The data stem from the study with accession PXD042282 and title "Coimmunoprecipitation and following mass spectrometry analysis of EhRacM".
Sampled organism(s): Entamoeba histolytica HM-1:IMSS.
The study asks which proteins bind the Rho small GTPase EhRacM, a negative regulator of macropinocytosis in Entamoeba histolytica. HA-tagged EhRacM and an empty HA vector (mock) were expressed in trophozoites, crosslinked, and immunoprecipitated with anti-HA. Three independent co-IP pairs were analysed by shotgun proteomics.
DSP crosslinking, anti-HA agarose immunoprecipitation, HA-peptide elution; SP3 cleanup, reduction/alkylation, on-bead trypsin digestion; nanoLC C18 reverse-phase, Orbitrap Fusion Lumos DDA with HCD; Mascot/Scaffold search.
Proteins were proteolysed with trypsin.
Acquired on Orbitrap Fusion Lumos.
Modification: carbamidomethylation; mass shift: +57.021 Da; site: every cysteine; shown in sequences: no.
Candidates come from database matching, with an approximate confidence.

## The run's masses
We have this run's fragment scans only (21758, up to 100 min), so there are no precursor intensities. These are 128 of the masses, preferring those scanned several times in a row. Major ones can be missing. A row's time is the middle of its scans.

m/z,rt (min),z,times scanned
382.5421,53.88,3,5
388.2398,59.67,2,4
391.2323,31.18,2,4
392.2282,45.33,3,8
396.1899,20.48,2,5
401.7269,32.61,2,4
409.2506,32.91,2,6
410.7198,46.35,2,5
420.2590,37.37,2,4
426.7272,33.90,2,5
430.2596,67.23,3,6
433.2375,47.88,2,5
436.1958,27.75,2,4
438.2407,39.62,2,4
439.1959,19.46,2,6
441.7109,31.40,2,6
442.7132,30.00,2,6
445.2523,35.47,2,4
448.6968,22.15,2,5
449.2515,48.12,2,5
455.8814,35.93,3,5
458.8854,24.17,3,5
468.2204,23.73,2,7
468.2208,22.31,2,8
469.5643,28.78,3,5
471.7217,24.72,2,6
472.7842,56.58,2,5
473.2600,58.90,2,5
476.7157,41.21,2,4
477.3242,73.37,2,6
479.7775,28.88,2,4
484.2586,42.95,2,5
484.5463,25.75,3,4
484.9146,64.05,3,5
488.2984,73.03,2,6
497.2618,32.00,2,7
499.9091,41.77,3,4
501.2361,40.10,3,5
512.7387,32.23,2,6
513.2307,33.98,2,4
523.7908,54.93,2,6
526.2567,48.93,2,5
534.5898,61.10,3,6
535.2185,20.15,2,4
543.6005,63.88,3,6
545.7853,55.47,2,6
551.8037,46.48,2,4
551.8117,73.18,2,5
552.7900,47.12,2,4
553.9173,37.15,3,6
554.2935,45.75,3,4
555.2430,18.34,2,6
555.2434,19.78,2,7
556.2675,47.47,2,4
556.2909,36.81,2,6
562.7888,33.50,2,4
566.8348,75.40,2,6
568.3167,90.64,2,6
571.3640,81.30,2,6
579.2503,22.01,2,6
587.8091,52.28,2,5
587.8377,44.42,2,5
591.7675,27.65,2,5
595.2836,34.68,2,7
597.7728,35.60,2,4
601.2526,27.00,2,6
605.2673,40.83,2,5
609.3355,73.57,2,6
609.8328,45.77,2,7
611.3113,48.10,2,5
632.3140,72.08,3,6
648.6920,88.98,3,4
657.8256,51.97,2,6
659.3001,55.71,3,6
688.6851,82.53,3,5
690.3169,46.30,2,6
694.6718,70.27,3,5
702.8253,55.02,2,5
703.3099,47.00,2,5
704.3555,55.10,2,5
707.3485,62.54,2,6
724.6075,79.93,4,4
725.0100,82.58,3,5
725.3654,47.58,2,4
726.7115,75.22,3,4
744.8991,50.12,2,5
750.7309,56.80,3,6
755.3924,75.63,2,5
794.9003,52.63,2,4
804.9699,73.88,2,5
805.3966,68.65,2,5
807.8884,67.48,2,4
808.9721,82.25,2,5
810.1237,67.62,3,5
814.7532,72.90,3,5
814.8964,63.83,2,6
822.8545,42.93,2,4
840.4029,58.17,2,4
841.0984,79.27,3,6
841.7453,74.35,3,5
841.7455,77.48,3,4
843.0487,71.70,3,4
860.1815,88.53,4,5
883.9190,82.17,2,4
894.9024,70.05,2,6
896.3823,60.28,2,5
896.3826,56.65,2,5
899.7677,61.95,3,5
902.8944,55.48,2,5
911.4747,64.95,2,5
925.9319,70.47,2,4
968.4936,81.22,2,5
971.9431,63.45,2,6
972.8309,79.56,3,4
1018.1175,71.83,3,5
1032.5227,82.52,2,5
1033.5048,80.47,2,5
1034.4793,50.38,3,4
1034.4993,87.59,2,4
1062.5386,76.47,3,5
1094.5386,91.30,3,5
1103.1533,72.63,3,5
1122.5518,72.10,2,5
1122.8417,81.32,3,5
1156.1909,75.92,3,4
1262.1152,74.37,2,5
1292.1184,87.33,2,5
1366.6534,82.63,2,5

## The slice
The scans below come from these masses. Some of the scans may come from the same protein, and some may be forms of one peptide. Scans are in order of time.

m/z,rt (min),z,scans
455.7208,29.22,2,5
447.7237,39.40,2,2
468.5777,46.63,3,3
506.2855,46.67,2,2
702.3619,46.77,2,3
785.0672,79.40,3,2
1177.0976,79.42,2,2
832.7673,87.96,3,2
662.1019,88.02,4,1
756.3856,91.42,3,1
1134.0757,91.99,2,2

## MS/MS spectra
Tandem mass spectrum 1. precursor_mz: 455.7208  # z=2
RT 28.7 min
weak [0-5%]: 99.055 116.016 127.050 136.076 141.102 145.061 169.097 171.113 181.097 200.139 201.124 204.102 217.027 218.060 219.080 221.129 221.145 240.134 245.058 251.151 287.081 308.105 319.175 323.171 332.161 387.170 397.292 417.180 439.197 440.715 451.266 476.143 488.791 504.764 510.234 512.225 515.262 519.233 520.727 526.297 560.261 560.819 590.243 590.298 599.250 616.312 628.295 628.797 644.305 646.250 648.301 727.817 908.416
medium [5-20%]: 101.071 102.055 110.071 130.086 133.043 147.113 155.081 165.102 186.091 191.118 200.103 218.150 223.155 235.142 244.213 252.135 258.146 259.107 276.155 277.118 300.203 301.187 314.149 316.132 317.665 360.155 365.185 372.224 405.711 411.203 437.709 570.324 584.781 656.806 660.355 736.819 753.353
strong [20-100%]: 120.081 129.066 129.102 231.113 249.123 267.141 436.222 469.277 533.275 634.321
Ion assignments:
immonium F 120.081
y5 533.275
y5++ 267.141
a2 249.123
y5-CH4SO 469.277
y1-H2O 129.102
y4 436.222
y6 634.321
y6-CH4SO 570.324
y1 147.113
a1 102.055
b3-H2O 360.155
b2-H2O 259.107
y3 365.185
y5-CH4SO++ 235.142
y1-NH3 130.086
y4-CH4SO 372.224
int PAM(+15.99) 316.132
b2 277.118
y2 218.150
y3-CH4SO 301.187
y6++ 317.665
int PAM(+15.99)A 387.170
int PA 169.097
y6-H2O 616.312
y2-NH3 201.124
int AM(+15.99) 219.080
y2-H2O 200.139
int PA-CO 141.102
int TPAM(+15.99) 417.180
Sequence: EFTPAM(+15.99)AK - secure
Source protein: pyruvate dehydrogenase (NADP(+)) (EHI_051060, C4LTX6)

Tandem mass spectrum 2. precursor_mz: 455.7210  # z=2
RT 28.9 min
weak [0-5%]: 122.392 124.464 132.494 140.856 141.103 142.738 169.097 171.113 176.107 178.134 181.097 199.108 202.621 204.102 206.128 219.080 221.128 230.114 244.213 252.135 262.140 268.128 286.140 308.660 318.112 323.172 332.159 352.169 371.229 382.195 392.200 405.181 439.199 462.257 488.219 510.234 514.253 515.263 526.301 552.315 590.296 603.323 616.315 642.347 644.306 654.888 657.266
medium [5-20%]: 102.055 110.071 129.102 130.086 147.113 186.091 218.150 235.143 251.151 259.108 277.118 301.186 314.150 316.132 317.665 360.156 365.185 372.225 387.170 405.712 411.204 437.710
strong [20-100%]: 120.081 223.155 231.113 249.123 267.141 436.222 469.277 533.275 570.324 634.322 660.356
The same precursor as scan 1 and at about the same time. Shared peaks include scan 1's y1, y2, y3, y4, y5, y5++, y6 and y6++.
Ion assignments:
y5 533.275
y5++ 267.141
a2 249.123
y5-CH4SO 469.277
y4 436.222
y6 634.322
immonium F 120.081
y6-CH4SO 570.324
b2-H2O 259.108
b3-H2O 360.156
y3 365.185
int PAM(+15.99) 316.132
y1-H2O 129.102
b2 277.118
a1 102.055
y5-CH4SO++ 235.143
y4-CH4SO 372.225
y1 147.113
y3-CH4SO 301.186
y6++ 317.665
int PAM(+15.99)A 387.170
y2 218.150
y1-NH3 130.086
int TP-H2O 181.097
int AM(+15.99) 219.080
int TP 199.108
int PA 169.097
y6-H2O++ 308.660
y6-H2O 616.315
y7-H2O++ 382.195
int PA-CO 141.103
int TP-CO 171.113
Sequence: EFTPAM(+15.99)AK - secure
Source protein: pyruvate dehydrogenase (NADP(+)) (EHI_051060, C4LTX6)

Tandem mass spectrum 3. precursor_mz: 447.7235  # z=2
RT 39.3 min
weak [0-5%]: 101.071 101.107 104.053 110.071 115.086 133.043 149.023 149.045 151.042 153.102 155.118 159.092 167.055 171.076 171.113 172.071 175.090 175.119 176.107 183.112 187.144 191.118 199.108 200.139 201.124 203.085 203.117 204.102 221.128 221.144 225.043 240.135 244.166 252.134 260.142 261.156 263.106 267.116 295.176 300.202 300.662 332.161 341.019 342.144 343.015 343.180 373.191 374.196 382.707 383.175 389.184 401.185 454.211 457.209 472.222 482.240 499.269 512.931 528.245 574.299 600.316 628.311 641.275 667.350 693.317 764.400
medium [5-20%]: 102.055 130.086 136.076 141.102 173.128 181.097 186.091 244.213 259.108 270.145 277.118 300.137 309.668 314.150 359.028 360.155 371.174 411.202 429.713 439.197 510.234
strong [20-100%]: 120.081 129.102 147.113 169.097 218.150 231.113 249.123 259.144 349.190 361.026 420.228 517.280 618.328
Against scan 1, this peptide measures about 15.99 Da lighter. Recurring here: scan 1's b2, y1 and y2. Shifted by that mass, divided by the ion's charge: scan 1's y3 to 349.190, y4 to 420.228, y5 to 517.280, y5++ to 259.144, y6 to 618.328.
Ion assignments:
y5 517.280
a2 249.123
y5++ 259.144
immonium F 120.081
y6 618.328
y4 420.228
y2 218.150
y3 349.190
y1 147.113
y1-H2O 129.102
int PA 169.097
int PAM 300.137
b3-H2O 360.155
b2-H2O 259.108
int PAMA 371.174
a1 102.055
y1-NH3 130.086
b2 277.118
int PA-CO 141.102
int TPA 270.145
y6++ 309.668
int TP-H2O 181.097
y6-H2O 600.316
int TP-CO 171.113
y2-H2O 200.139
int TPAM 401.185
int TP 199.108
y2-NH3 201.124
int AM 203.085
y7-H2O++ 374.196
immonium M 104.053
y3-NH3 332.161
int TPA-H2O 252.134
b4-H2O 457.209
y6-H2O++ 300.662
immonium K 101.107
int AM-CO 175.090
b5-H2O 528.245
Sequence: EFTPAMAK - secure
Source protein: pyruvate dehydrogenase (NADP(+)) (EHI_051060, C4LTX6)

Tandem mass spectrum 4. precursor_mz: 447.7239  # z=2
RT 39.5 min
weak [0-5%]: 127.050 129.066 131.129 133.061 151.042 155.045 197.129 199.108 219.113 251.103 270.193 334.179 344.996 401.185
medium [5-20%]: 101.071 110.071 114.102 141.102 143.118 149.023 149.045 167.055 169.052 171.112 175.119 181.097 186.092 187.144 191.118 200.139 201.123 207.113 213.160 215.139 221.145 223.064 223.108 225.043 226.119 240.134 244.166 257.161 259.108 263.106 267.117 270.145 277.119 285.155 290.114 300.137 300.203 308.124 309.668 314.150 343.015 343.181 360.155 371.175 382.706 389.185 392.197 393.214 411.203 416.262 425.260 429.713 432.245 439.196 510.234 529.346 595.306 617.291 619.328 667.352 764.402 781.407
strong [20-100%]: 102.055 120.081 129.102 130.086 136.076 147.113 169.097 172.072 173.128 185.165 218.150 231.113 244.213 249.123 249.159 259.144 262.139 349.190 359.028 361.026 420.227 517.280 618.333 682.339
Same precursor as scan 3 and at about the same time. The peaks in common include scan 3's y1, y2, y3, y4, y5, y5++, y6 and y6++.
Ion assignments:
y5 517.280
immonium F 120.081
y1-H2O 129.102
a2 249.123
y1 147.113
y5++ 259.144
y2 218.150
y4 420.227
y3 349.190
y6 618.333
y1-NH3 130.086
a1 102.055
int PAM 300.137
b3-H2O 360.155
int PAMA 371.175
b2-H2O 259.108
b2 277.119
y2-NH3 201.123
y6++ 309.668
int TPA 270.145
y2-H2O 200.139
int TPAM 401.185
Sequence: EFTPAMAK - secure
Source protein: pyruvate dehydrogenase (NADP(+)) (EHI_051060, C4LTX6)

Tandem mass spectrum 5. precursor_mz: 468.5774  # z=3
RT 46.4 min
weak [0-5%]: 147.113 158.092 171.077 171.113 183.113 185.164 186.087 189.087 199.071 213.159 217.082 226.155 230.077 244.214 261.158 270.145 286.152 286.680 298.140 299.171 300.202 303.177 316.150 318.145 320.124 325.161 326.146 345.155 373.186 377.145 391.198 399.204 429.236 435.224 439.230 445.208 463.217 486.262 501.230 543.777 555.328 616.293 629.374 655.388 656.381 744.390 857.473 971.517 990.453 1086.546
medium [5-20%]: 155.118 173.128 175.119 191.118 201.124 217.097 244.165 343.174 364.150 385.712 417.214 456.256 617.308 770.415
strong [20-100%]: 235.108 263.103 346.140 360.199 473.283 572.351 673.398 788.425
Ion assignments:
b7 788.425
b7-H2O 770.415
y2 244.165
y10++ 617.308
b7-H2O++ 385.712
y1 147.113
y6 744.390
b2 171.113
y5 616.293
y9++ 543.777
y2-H2O 226.155
y8++ 486.262
y7 857.473
y9 1086.546
y8 971.517
y7++ 429.236
Sequence: AVFDNLKNEEPK - secure
Source protein: pyruvate dehydrogenase (NADP(+)) (EHI_051060, C4LTX6)

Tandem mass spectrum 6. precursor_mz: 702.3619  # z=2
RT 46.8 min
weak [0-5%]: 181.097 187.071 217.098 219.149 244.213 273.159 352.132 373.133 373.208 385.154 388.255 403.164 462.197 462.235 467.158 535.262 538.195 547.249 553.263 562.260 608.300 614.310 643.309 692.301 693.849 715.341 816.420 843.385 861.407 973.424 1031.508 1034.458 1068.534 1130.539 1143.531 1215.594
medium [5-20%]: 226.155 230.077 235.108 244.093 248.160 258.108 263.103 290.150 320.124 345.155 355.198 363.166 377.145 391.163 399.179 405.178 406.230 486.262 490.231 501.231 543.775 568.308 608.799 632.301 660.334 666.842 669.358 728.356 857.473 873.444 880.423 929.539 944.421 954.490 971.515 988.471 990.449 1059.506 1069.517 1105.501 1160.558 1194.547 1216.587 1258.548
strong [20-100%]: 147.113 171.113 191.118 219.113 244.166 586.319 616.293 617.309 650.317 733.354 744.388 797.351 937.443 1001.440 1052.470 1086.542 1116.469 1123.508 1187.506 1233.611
The same neutral mass as scan 5, at another charge and at about the same time. Recurring here: that scan's y5, y6, y7, y8, y8++, y9, y9++ and y10++.
Ion assignments:
y2 244.166
y10++ 617.309
y10 1233.611
b2 171.113
y9 1086.542
y6 744.388
y1 147.113
y5 616.293
y8 971.515
y7 857.473
y3-H2O 355.198
y2-H2O 226.155
b10 1160.558
int FDN 377.145
y9++ 543.775
y8++ 486.262
y11++ 666.842
b6 660.334
y10-NH3 1216.587
int KNEE 501.231
y9-NH3 1069.517
y10-NH3++ 608.799
y8-NH3 954.490
int FDNL 490.231
b5 547.249
b9 1031.508
y10-H2O++ 608.300
b10-NH3 1143.531
b6-NH3 643.309
y9-NH3++ 535.262
prec-NH3++ 693.849
y3 373.208
int NEE 373.133
y9-H2O 1068.534
y10-H2O 1215.594
Sequence: AVFDNLKNEEPK - secure
Source protein: pyruvate dehydrogenase (NADP(+)) (EHI_051060, C4LTX6)
Apparently also in the isolation window: FAADGFM(+15.99)PM(+15.99)GTTK/2 at m/z 703.31, with b2 219.113, y2 248.160, b3 290.150, b4 405.178, y4 406.230, b5 462.197, y5 553.263, y6 650.317, y7 797.351, y8 944.421, y9 1001.440, y10 1116.469, y11 1187.506, y12 1258.548

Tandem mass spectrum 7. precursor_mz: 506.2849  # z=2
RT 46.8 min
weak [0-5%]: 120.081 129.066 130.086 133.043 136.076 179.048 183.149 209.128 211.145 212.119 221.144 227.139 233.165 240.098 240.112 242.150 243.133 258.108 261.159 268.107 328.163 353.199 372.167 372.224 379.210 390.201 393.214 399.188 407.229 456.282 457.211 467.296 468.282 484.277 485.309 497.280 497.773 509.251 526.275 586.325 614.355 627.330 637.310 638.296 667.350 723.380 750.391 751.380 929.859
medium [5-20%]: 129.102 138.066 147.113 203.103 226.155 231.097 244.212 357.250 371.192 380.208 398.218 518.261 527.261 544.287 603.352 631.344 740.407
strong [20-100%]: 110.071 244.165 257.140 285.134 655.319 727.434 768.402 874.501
Ion assignments:
immonium H 110.071
y2 244.165
b2 285.134
b5 655.319
a2 257.140
y6 727.434
y7 874.501
b6 768.402
y2-H2O 226.155
y1 147.113
y1-H2O 129.102
int LEQ 371.192
b4 527.261
a6 740.407
b3 398.218
b3-H2O 380.208
int FLEQ 518.261
y3 357.250
int EQ 258.108
int LEQL 484.277
y1-NH3 130.086
int FL 261.159
y5 614.355
immonium F 120.081
y4 485.309
b5++ 328.163
int FLE 390.201
int LE 243.133
int EQ-H2O 240.098
int FL-CO 233.165
b6-H2O 750.391
y2-NH3 227.139
b6-NH3 751.380
b5-H2O 637.310
b4-H2O 509.251
y4-NH3 468.282
b5-NH3 638.296
prec-H2O++ 497.280
int LP-CO 183.149
int LP 211.145
y4-H2O 467.296
prec-NH3++ 497.773
int QL 242.150
Sequence: HFLEQLPK - secure
Source protein: pyruvate dehydrogenase (NADP(+)) (EHI_051060, C4LTX6)

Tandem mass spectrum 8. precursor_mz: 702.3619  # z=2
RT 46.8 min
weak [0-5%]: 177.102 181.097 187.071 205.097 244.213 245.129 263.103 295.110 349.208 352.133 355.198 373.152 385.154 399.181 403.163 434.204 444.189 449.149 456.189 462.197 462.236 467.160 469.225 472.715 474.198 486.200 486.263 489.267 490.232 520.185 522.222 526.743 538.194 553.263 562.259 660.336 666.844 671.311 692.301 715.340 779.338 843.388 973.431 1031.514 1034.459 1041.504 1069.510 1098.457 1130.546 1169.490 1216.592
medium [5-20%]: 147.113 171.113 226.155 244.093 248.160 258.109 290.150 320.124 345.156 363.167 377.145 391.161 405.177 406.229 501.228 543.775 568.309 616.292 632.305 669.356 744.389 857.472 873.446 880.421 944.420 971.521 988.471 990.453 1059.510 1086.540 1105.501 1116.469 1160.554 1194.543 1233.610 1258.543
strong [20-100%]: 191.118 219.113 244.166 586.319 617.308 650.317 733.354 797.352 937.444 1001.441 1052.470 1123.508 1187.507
The same precursor as scan 6 and at about the same time. The peaks in common include scan 6's y7, y8, y8++, y9, y9++, y10, y10++ and y11++.
Ion assignments:
y2 244.166
y10++ 617.308
y10 1233.610
b2 171.113
y1 147.113
y6 744.389
y9 1086.540
y5 616.292
y8 971.521
y2-H2O 226.155
b10 1160.554
y7 857.472
y9++ 543.775
y9-NH3 1069.510
y8++ 486.263
y10-NH3 1216.592
y11++ 666.844
y3-H2O 355.198
b6 660.336
b9 1031.514
Sequence: AVFDNLKNEEPK - secure
Source protein: pyruvate dehydrogenase (NADP(+)) (EHI_051060, C4LTX6)
Apparently also in the isolation window: FAADGFM(+15.99)PM(+15.99)GTTK/2 at m/z 703.31, with b2 219.113, y2 248.160, b3 290.150, y3 349.208, b4 405.177, y4 406.229, b5 462.197, y5 553.263, y6 650.317, y7 797.352, y8 944.420, y9 1001.441, y10 1116.469, y11 1187.507, y12 1258.543

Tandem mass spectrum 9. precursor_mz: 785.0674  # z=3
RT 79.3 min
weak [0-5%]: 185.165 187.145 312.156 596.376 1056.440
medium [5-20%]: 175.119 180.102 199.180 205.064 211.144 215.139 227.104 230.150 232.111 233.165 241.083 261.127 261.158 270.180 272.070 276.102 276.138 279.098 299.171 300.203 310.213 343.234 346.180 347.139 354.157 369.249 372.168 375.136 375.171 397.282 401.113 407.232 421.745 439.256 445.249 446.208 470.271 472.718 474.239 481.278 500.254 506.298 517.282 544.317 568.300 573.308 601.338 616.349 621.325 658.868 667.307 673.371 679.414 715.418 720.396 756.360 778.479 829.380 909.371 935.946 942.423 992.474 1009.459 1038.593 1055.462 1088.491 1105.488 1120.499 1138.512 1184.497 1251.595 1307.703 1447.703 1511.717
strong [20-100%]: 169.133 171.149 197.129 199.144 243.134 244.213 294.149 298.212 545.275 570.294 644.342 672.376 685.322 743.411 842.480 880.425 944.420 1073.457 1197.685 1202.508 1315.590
Ion assignments:
b8 743.411
b9 842.480
y2 294.149
y5 685.322
b2 199.144
y9 1202.508
y4 570.294
a2 171.149
y7 944.420
y8 1073.457
y10 1315.590
y7-CH4SO 880.425
b7 672.376
b3 298.212
int PVLE 439.256
int PVL 310.213
y10-CH4SO 1251.595
y9-CH4SO 1138.512
y3 407.232
y12 1511.717
y5-CH4SO 621.325
y8-CH4SO 1009.459
int M(+15.99)GAA 347.139
y4-CH4SO 506.298
a8 715.418
int VM(+15.99)GA 375.171
y6-CH4SO 720.396
int PVLEE 568.300
b11 1038.593
int VVVM(+15.99) 445.249
b5 544.317
int VVM(+15.99) 346.180
b9-CH4SO 778.479
int M(+15.99)GA 276.102
y3-CH4SO 343.234
y12++ 756.360
b8-CH4SO 679.414
b4 397.282
y2-H2O 276.138
y2-CH4SO 230.150
y5-H2O 667.307
b6 601.338
int CVD 375.136
int GAAV 299.171
y9-H2O 1184.497
y8-H2O 1055.462
y7++ 472.718
y8-NH3 1056.440
Sequence: VVVVM(+15.99)GAAVPVLEECVDYLM(+15.99)K - secure
Source protein: pyruvate dehydrogenase (NADP(+)) (EHI_051060, C4LTX6)

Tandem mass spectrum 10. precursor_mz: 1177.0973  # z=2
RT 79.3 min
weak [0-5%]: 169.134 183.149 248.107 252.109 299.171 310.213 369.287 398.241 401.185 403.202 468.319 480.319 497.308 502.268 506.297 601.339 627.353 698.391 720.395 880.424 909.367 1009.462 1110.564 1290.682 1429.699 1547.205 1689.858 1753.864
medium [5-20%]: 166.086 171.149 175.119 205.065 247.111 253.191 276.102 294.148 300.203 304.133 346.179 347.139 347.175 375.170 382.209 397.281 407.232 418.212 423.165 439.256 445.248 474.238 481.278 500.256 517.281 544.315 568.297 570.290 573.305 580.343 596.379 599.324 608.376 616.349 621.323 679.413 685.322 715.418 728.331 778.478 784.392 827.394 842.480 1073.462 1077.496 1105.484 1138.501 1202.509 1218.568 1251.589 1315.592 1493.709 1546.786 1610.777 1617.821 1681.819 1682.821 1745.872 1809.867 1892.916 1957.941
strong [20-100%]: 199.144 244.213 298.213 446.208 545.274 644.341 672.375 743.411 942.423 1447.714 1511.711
Same neutral mass as scan 9, at another charge and at about the same time. The peaks in common include that scan's y2, y3, y4, y5, y8, y9, y10 and y12.
Ion assignments:
y12 1511.711
y12-CH4SO 1447.714
b8 743.411
b3 298.213
b2 199.144
b7 672.375
int M(+15.99)GAA 347.139
a2 171.149
int VVM(+15.99) 346.179
int VVVM(+15.99) 445.248
b8-CH4SO 679.413
y13 1610.777
int VM(+15.99)GA 375.170
b4 397.281
y5 685.322
y14 isotope 1682.821
b9 842.480
y13-CH4SO 1546.786
y14 1681.819
int M(+15.99)GA 276.102
y4 570.290
y14-CH4SO 1617.821
y16 1809.867
y2 294.148
b5 544.315
y10 1315.592
int PVLEE 568.297
y8 1073.462
y9 1202.509
int PVLEEC 728.331
a8 715.418
y16-CH4SO 1745.872
int VM(+15.99)G 304.133
y3 407.232
y6 784.392
y5-CH4SO 621.323
int PVLE 439.256
b9-CH4SO 778.478
y17-CH4SO 1892.916
y10-CH4SO 1251.589
y9-CH4SO 1138.501
b7-CH4SO 608.376
y12-H2O 1493.709
a4 369.287
int VVM(+15.99)G 403.202
y8-CH4SO 1009.462
b6 601.339
int GAAV 299.171
y7-CH4SO 880.424
y4-CH4SO 506.297
b5-CH4SO 480.319
y6-CH4SO 720.395
int PVL 310.213
Sequence: VVVVM(+15.99)GAAVPVLEECVDYLM(+15.99)K - secure
Source protein: pyruvate dehydrogenase (NADP(+)) (EHI_051060, C4LTX6)

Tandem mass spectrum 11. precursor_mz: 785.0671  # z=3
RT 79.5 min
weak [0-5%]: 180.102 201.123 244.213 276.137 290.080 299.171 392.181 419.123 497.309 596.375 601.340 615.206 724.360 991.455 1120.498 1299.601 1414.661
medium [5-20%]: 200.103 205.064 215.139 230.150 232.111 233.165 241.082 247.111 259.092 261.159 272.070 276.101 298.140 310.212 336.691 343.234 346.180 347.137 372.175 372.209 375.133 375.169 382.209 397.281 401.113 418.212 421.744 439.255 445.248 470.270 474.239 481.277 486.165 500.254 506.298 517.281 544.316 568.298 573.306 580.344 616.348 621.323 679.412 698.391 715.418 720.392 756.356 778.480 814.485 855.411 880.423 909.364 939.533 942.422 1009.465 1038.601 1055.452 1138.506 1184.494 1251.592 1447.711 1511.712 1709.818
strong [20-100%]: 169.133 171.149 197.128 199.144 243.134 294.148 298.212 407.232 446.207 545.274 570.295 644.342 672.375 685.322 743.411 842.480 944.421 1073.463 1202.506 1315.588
The same neutral mass as scan 10, in a different charge state and at about the same time. The peaks in common include scan 10's y2, y3, y4, y5, y8, y9, y10 and y12.
Ion assignments:
b8 743.411
b9 842.480
int VP-CO 169.133
int VP 197.128
y5 685.322
y2 294.148
b2 199.144
y7 944.421
y9 1202.506
y8 1073.463
a2 171.149
y4 570.295
int LE 243.134
b3 298.212
b7 672.375
y10 1315.588
y3 407.232
y9-CH4SO 1138.506
y8-CH4SO 1009.465
int PVLE 439.255
y5-CH4SO 621.323
y7-CH4SO 880.423
int PVL 310.212
y12 1511.712
y10-CH4SO 1251.592
int LE-CO 215.139
y6-CH4SO 720.392
int M(+15.99)GAA 347.137
y12-CH4SO 1447.711
y4-CH4SO 506.298
b11 1038.601
b8-CH4SO 679.412
int CVD 375.133
int PVLEE 568.298
int VVVM(+15.99) 445.248
int VM(+15.99)GA 375.169
a8 715.418
b4 397.281
y2-CH4SO 230.150
int EEC-H2O 401.113
int VVM(+15.99) 346.180
b5 544.316
b9-CH4SO 778.480
int M(+15.99)GA 276.101
y3-CH4SO 343.234
int M(+15.99)G 205.064
int LEE 372.175
int EE 259.092
a9 814.485
int EC-H2O 272.070
int GAA 200.103
y9-H2O 1184.494
y12++ 756.356
y8-H2O 1055.452
int VM(+15.99) 247.111
int EE-H2O 241.082
b10 939.533
b6 601.340
int DYL 392.181
int EC 290.080
y2-H2O 276.137
int GAAV 299.171
int EEC 419.123
y12-CH4SO++ 724.360
y11 1414.661
Sequence: VVVVM(+15.99)GAAVPVLEECVDYLM(+15.99)K - secure
Source protein: pyruvate dehydrogenase (NADP(+)) (EHI_051060, C4LTX6)

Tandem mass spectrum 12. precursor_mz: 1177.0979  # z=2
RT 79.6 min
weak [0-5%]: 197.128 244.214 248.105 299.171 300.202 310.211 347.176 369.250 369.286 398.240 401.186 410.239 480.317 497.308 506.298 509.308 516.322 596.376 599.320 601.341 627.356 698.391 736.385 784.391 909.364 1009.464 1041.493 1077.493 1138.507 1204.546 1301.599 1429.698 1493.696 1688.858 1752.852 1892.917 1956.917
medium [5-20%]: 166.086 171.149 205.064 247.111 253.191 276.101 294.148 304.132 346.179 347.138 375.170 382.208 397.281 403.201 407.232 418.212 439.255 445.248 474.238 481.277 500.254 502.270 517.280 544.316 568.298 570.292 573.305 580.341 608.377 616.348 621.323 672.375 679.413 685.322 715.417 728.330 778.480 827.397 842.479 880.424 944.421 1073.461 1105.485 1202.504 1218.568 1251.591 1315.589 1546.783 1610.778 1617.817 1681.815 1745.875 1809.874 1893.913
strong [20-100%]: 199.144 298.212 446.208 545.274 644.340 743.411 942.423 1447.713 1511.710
The same neutral mass as scan 9, in a different charge state and at about the same time. Shared peaks include scan 9's y3, y4, y5, y7, y8, y9, y10 and y12.
Ion assignments:
y12 1511.710
y12-CH4SO 1447.713
b8 743.411
b3 298.212
b2 199.144
int M(+15.99)GAA 347.138
b7 672.375
a2 171.149
int VVVM(+15.99) 445.248
int VVM(+15.99) 346.179
b4 397.281
y13 1610.778
int VM(+15.99)GA 375.170
b8-CH4SO 679.413
y5 685.322
y13-CH4SO 1546.783
y14 1681.815
y4 570.292
y7 944.421
y16 1809.874
b9 842.479
b5 544.316
y14-CH4SO 1617.817
y16-CH4SO 1745.875
y10 1315.589
int M(+15.99)GA 276.101
y2 294.148
int PVLEE 568.298
y9 1202.504
y3 407.232
y8 1073.461
b7-CH4SO 608.377
int PVLEEC 728.330
y17-CH4SO isotope 1893.913
a8 715.417
y7-CH4SO 880.424
y10-CH4SO 1251.591
b9-CH4SO 778.480
int VM(+15.99)G 304.132
y5-CH4SO 621.323
int VVM(+15.99)G 403.201
int PVLE 439.255
y4-CH4SO 506.298
y12-H2O 1493.696
b6 601.341
a4 369.286
y17-CH4SO 1892.917
y9-CH4SO 1138.507
y8-CH4SO 1009.464
y6 784.391
int GAAV 299.171
y17 1956.917
y15 1752.852
b5-CH4SO 480.317
y15-CH4SO 1688.858
a5 516.322
int PVL 310.211
Sequence: VVVVM(+15.99)GAAVPVLEECVDYLM(+15.99)K - secure
Source protein: pyruvate dehydrogenase (NADP(+)) (EHI_051060, C4LTX6)

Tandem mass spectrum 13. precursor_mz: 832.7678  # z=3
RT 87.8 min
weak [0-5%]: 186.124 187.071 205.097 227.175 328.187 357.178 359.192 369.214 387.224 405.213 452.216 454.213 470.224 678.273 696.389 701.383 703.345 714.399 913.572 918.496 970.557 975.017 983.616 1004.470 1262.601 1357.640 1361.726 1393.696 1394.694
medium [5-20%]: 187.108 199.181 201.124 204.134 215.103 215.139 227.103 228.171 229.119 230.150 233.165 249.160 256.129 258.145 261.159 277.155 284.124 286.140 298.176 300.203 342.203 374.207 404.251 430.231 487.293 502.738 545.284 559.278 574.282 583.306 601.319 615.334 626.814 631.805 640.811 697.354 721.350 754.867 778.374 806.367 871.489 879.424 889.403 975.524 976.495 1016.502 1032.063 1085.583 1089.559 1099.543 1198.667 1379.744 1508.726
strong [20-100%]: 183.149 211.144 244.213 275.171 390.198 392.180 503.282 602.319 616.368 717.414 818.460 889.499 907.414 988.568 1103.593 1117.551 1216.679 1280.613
Ion assignments:
y9 889.499
y8 818.460
y11 1103.593
b9 907.414
b11 1117.551
y4 390.198
int PLYLD 602.319
y7 717.414
y10 988.568
y12 1216.679
y5 503.282
y3 275.171
b12 1280.613
int PL-CO 183.149
y6 616.368
int PL 211.144
int YLD 392.180
int PLY 374.207
b10++ 502.738
b14 1508.726
y2 204.134
int LY-CO 249.160
b14++ 754.867
int DVA 286.140
y13 1379.744
b2 230.150
b12++ 640.811
int LY 277.155
y9-H2O 871.489
b7 721.350
y2-NH3 187.108
b9-H2O 889.403
y11-H2O 1085.583
b11++ 559.278
b6 574.282
int GEP 284.124
b8 778.374
b12-H2O++ 631.805
int LD 229.119
b4 430.231
b11-H2O 1099.543
y3-NH3 258.145
int PLYL 487.293
int LD-CO 201.124
y12-H2O 1198.667
int DV 215.103
int TL 215.139
int EP 227.103
a9 879.424
a11 1089.559
int LLD 342.203
int LL-CO 199.181
b13++ 697.354
int LDAG 357.178
y13-H2O 1361.726
y10-H2O 970.557
int GE 187.071
b3 359.192
b12-H2O 1262.601
b13 isotope 1394.694
b10 1004.470
y2-H2O 186.124
int PLYLDV 701.383
b13 1393.696
b5-NH3 470.224
b9++ 454.213
int FG 205.097
b7-H2O 703.345
int LL 227.175
int ATTL 387.224
int LDV 328.187
Sequence: TKEAGSFGEPLYLDVATTLLDAGK - secure
Source protein: pyruvate dehydrogenase (NADP(+)) (EHI_051060, C4LTX6)

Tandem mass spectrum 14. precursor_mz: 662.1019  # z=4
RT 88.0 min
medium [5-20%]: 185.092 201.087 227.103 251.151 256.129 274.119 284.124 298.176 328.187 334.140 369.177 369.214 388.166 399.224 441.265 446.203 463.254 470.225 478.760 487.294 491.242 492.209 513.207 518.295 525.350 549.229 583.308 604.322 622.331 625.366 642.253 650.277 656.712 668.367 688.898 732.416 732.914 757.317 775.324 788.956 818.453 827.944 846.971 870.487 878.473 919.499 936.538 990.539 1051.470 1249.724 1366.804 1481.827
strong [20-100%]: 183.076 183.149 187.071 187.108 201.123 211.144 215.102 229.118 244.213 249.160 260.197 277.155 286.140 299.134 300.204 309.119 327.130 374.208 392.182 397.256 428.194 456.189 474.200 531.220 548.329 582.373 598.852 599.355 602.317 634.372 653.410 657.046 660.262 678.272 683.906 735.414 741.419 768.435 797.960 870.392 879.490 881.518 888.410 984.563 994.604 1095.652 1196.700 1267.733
Ion assignments:
y7 768.435
y8 881.518
y14++ 741.419
int LD-CO 201.123
y16++ 879.490
int PL-CO 183.149
y12++ 634.372
y15++ 797.960
b7 678.272
y10 1095.652
int LY-CO 249.160
y11 1196.700
y6 653.410
y12 1267.733
int YLD 392.182
y9 994.604
int PL 211.144
b9 888.410
b7-H2O 660.262
int DV-CO 187.108
y13++ 683.906
int LD 229.118
y3 397.256
b4-H2O 327.130
int LY 277.155
int PLYLD 602.317
y11++ isotope 599.355
int PLY 374.208
b6-H2O 531.220
b2-H2O 183.076
b5-H2O 474.200
y18++ 984.563
int DV 215.102
y5 582.373
y11++ 598.852
int GE 187.071
b9-H2O 870.392
y2 260.197
y10++ 548.329
int DVA 286.140
int LDV 328.187
int FGE 334.140
b8 775.324
int GEP 284.124
int HI 251.151
b8-H2O 757.317
b2 201.087
y13 1366.804
y14 1481.827
b10 1051.470
a7 650.277
y16-H2O++ 870.487
y14-H2O++ isotope 732.914
y12-H2O++ 625.366
b5 492.209
int EP 227.103
int LDVA 399.224
y15-H2O++ 788.956
y8++ 441.265
y12-H2O 1249.724
y14-H2O++ 732.416
y4 525.350
b6 549.229
int PLYL 487.294
y18+++ 656.712
Sequence: EAGSFGEPLYLDVATTLLDAGKHIK - secure
Source protein: pyruvate dehydrogenase (NADP(+)) (EHI_051060, C4LTX6)

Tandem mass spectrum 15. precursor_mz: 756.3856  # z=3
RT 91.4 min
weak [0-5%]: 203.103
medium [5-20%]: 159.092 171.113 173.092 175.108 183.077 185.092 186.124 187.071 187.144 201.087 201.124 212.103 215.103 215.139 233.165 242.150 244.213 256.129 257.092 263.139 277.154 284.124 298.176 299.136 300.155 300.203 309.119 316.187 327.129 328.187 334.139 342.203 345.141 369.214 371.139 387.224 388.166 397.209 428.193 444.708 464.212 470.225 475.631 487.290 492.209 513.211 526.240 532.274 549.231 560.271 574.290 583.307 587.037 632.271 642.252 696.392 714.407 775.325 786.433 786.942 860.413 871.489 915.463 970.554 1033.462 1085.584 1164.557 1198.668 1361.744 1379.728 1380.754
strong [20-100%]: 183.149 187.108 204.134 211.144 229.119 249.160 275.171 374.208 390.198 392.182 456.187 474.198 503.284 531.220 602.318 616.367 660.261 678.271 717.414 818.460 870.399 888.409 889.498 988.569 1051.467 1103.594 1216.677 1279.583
Relative to scan 13, the neutral mass is about 229.15 Da lighter. Recurring here: that scan's y5, y6, y7, y8, y9, y10, y11 and y12. Moved by the same mass: scan 13's b4 to 201.087 (b2 here), b6 to 345.141 (b4 here), b7 to 492.209 (b5 here), b8 to 549.231 (b6 here), b9 to 678.271 (b7 here).
Ion assignments:
y9 889.498
y8 818.460
int PLYLD 602.318
y11 1103.594
b9 888.409
y4 390.198
y7 717.414
y5 503.284
b7 678.271
y3 275.171
b10 1051.467
y6 616.367
b7-H2O 660.261
int PL 211.144
y2 204.134
int PLY 374.208
int YLD 392.182
int LD 229.119
b12 1279.583
y10 988.569
b9-H2O 870.399
b6-H2O 531.220
b5-H2O 474.198
int PL-CO 183.149
y2-NH3 187.108
y12 1216.677
int LY-CO 249.160
b4-H2O 327.129
y11-H2O 1085.584
a2 173.092
y9-H2O 871.489
b2-H2O 183.077
int LY 277.154
b10-H2O 1033.462
y12-H2O 1198.668
int TTL-H2O 298.176
int TL 215.139
int DV 215.103
int LD-CO 201.124
b6 549.231
int FGE 334.139
b11 1164.557
b4 345.141
int PLYL 487.290
int GE 187.071
int GEP 284.124
y2-H2O 186.124
int TT-CO 175.108
int VA 171.113
y10-H2O 970.554
int GEPL 397.209
int TL-CO 187.144
b8 775.325
y15-H2O++ isotope 786.942
a9 860.413
b2 201.087
b5 492.209
int ATTL 387.224
y15-H2O++ 786.433
int TTL 316.187
int LDV 328.187
int LLD 342.203
int TT-H2O 185.092
a5 464.212
int LDA 300.155
int TT 203.103
Sequence: EAGSFGEPLYLDVATTLLDAGK - secure
Source protein: pyruvate dehydrogenase (NADP(+)) (EHI_051060, C4LTX6)

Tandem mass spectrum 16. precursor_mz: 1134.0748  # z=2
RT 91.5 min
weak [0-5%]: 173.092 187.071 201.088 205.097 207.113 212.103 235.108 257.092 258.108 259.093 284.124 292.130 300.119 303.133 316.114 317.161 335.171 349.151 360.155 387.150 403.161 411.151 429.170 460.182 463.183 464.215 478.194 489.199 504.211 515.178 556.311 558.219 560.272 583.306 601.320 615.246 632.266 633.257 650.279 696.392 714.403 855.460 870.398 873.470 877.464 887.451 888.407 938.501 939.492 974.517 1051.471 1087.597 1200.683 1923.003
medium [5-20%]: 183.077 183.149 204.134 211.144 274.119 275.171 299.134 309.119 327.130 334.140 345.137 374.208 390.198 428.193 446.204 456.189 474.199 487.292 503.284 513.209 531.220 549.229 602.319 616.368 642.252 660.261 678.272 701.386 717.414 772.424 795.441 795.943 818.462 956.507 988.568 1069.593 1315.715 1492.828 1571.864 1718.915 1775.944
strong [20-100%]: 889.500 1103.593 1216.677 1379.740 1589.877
The same neutral mass as scan 15, in a different charge state and at about the same time. The peaks in common include that scan's y5, y6, y7, y8, y9, y10, y11 and y12.
Ion assignments:
y15 1589.877
y12 1216.677
y11 1103.593
y9 889.500
y13 1379.740
b4-H2O 327.130
y8 818.462
y10 988.568
b6-H2O 531.220
b7-H2O 660.261
y4 390.198
y17 1775.944
int PLYLD 602.319
y7 717.414
int PLY 374.208
y3 275.171
int PL 211.144
b7 678.272
y6 616.368
b5-H2O 474.199
int FGE 334.140
y5 503.284
int PL-CO 183.149
y15++ isotope 795.943
y2 204.134
y15++ 795.441
int PLYLDV 701.386
y14 1492.828
b6 549.229
int GSF-H2O 274.119
b2-H2O 183.077
b4 345.137
int PLYL 487.292
y15-H2O 1571.864
y16 1718.915
a7 650.279
int GE 187.071
b2 201.088
b9-H2O 870.398
int SF 235.108
int FG 205.097
b9 888.407
int GSF 292.130
b3 258.108
a2 173.092
b10 1051.471
int SF-CO 207.113
y18 1923.003
int GEP 284.124
int GSFG 349.151
Sequence: EAGSFGEPLYLDVATTLLDAGK - secure
Source protein: pyruvate dehydrogenase (NADP(+)) (EHI_051060, C4LTX6)

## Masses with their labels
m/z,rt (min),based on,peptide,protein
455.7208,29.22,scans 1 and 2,EFTPAM(+15.99)AK,pyruvate dehydrogenase (NADP(+)) (C4LTX6)
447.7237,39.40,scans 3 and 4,EFTPAMAK,pyruvate dehydrogenase (NADP(+)) (C4LTX6)
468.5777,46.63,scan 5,AVFDNLKNEEPK,pyruvate dehydrogenase (NADP(+)) (C4LTX6)
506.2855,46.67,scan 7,HFLEQLPK,pyruvate dehydrogenase (NADP(+)) (C4LTX6)
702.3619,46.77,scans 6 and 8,AVFDNLKNEEPK,pyruvate dehydrogenase (NADP(+)) (C4LTX6)
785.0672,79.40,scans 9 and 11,VVVVM(+15.99)GAAVPVLEECVDYLM(+15.99)K,pyruvate dehydrogenase (NADP(+)) (C4LTX6)
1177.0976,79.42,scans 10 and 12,VVVVM(+15.99)GAAVPVLEECVDYLM(+15.99)K,pyruvate dehydrogenase (NADP(+)) (C4LTX6)
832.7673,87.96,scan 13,TKEAGSFGEPLYLDVATTLLDAGK,pyruvate dehydrogenase (NADP(+)) (C4LTX6)
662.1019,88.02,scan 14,EAGSFGEPLYLDVATTLLDAGKHIK,pyruvate dehydrogenase (NADP(+)) (C4LTX6)
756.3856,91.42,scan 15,EAGSFGEPLYLDVATTLLDAGK,pyruvate dehydrogenase (NADP(+)) (C4LTX6)
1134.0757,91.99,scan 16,EAGSFGEPLYLDVATTLLDAGK,pyruvate dehydrogenase (NADP(+)) (C4LTX6)

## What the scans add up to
- Scans 1, 2, 3, 4, 5, 6, 7, 8, 9, 10, 11, 12, 13, 14, 15 and 16: 7 peptides of pyruvate dehydrogenase (NADP(+)) (EHI_051060, C4LTX6). These scans cover residues 268-288, 308-315, 326-352 and 364-383 of its 1162 residues.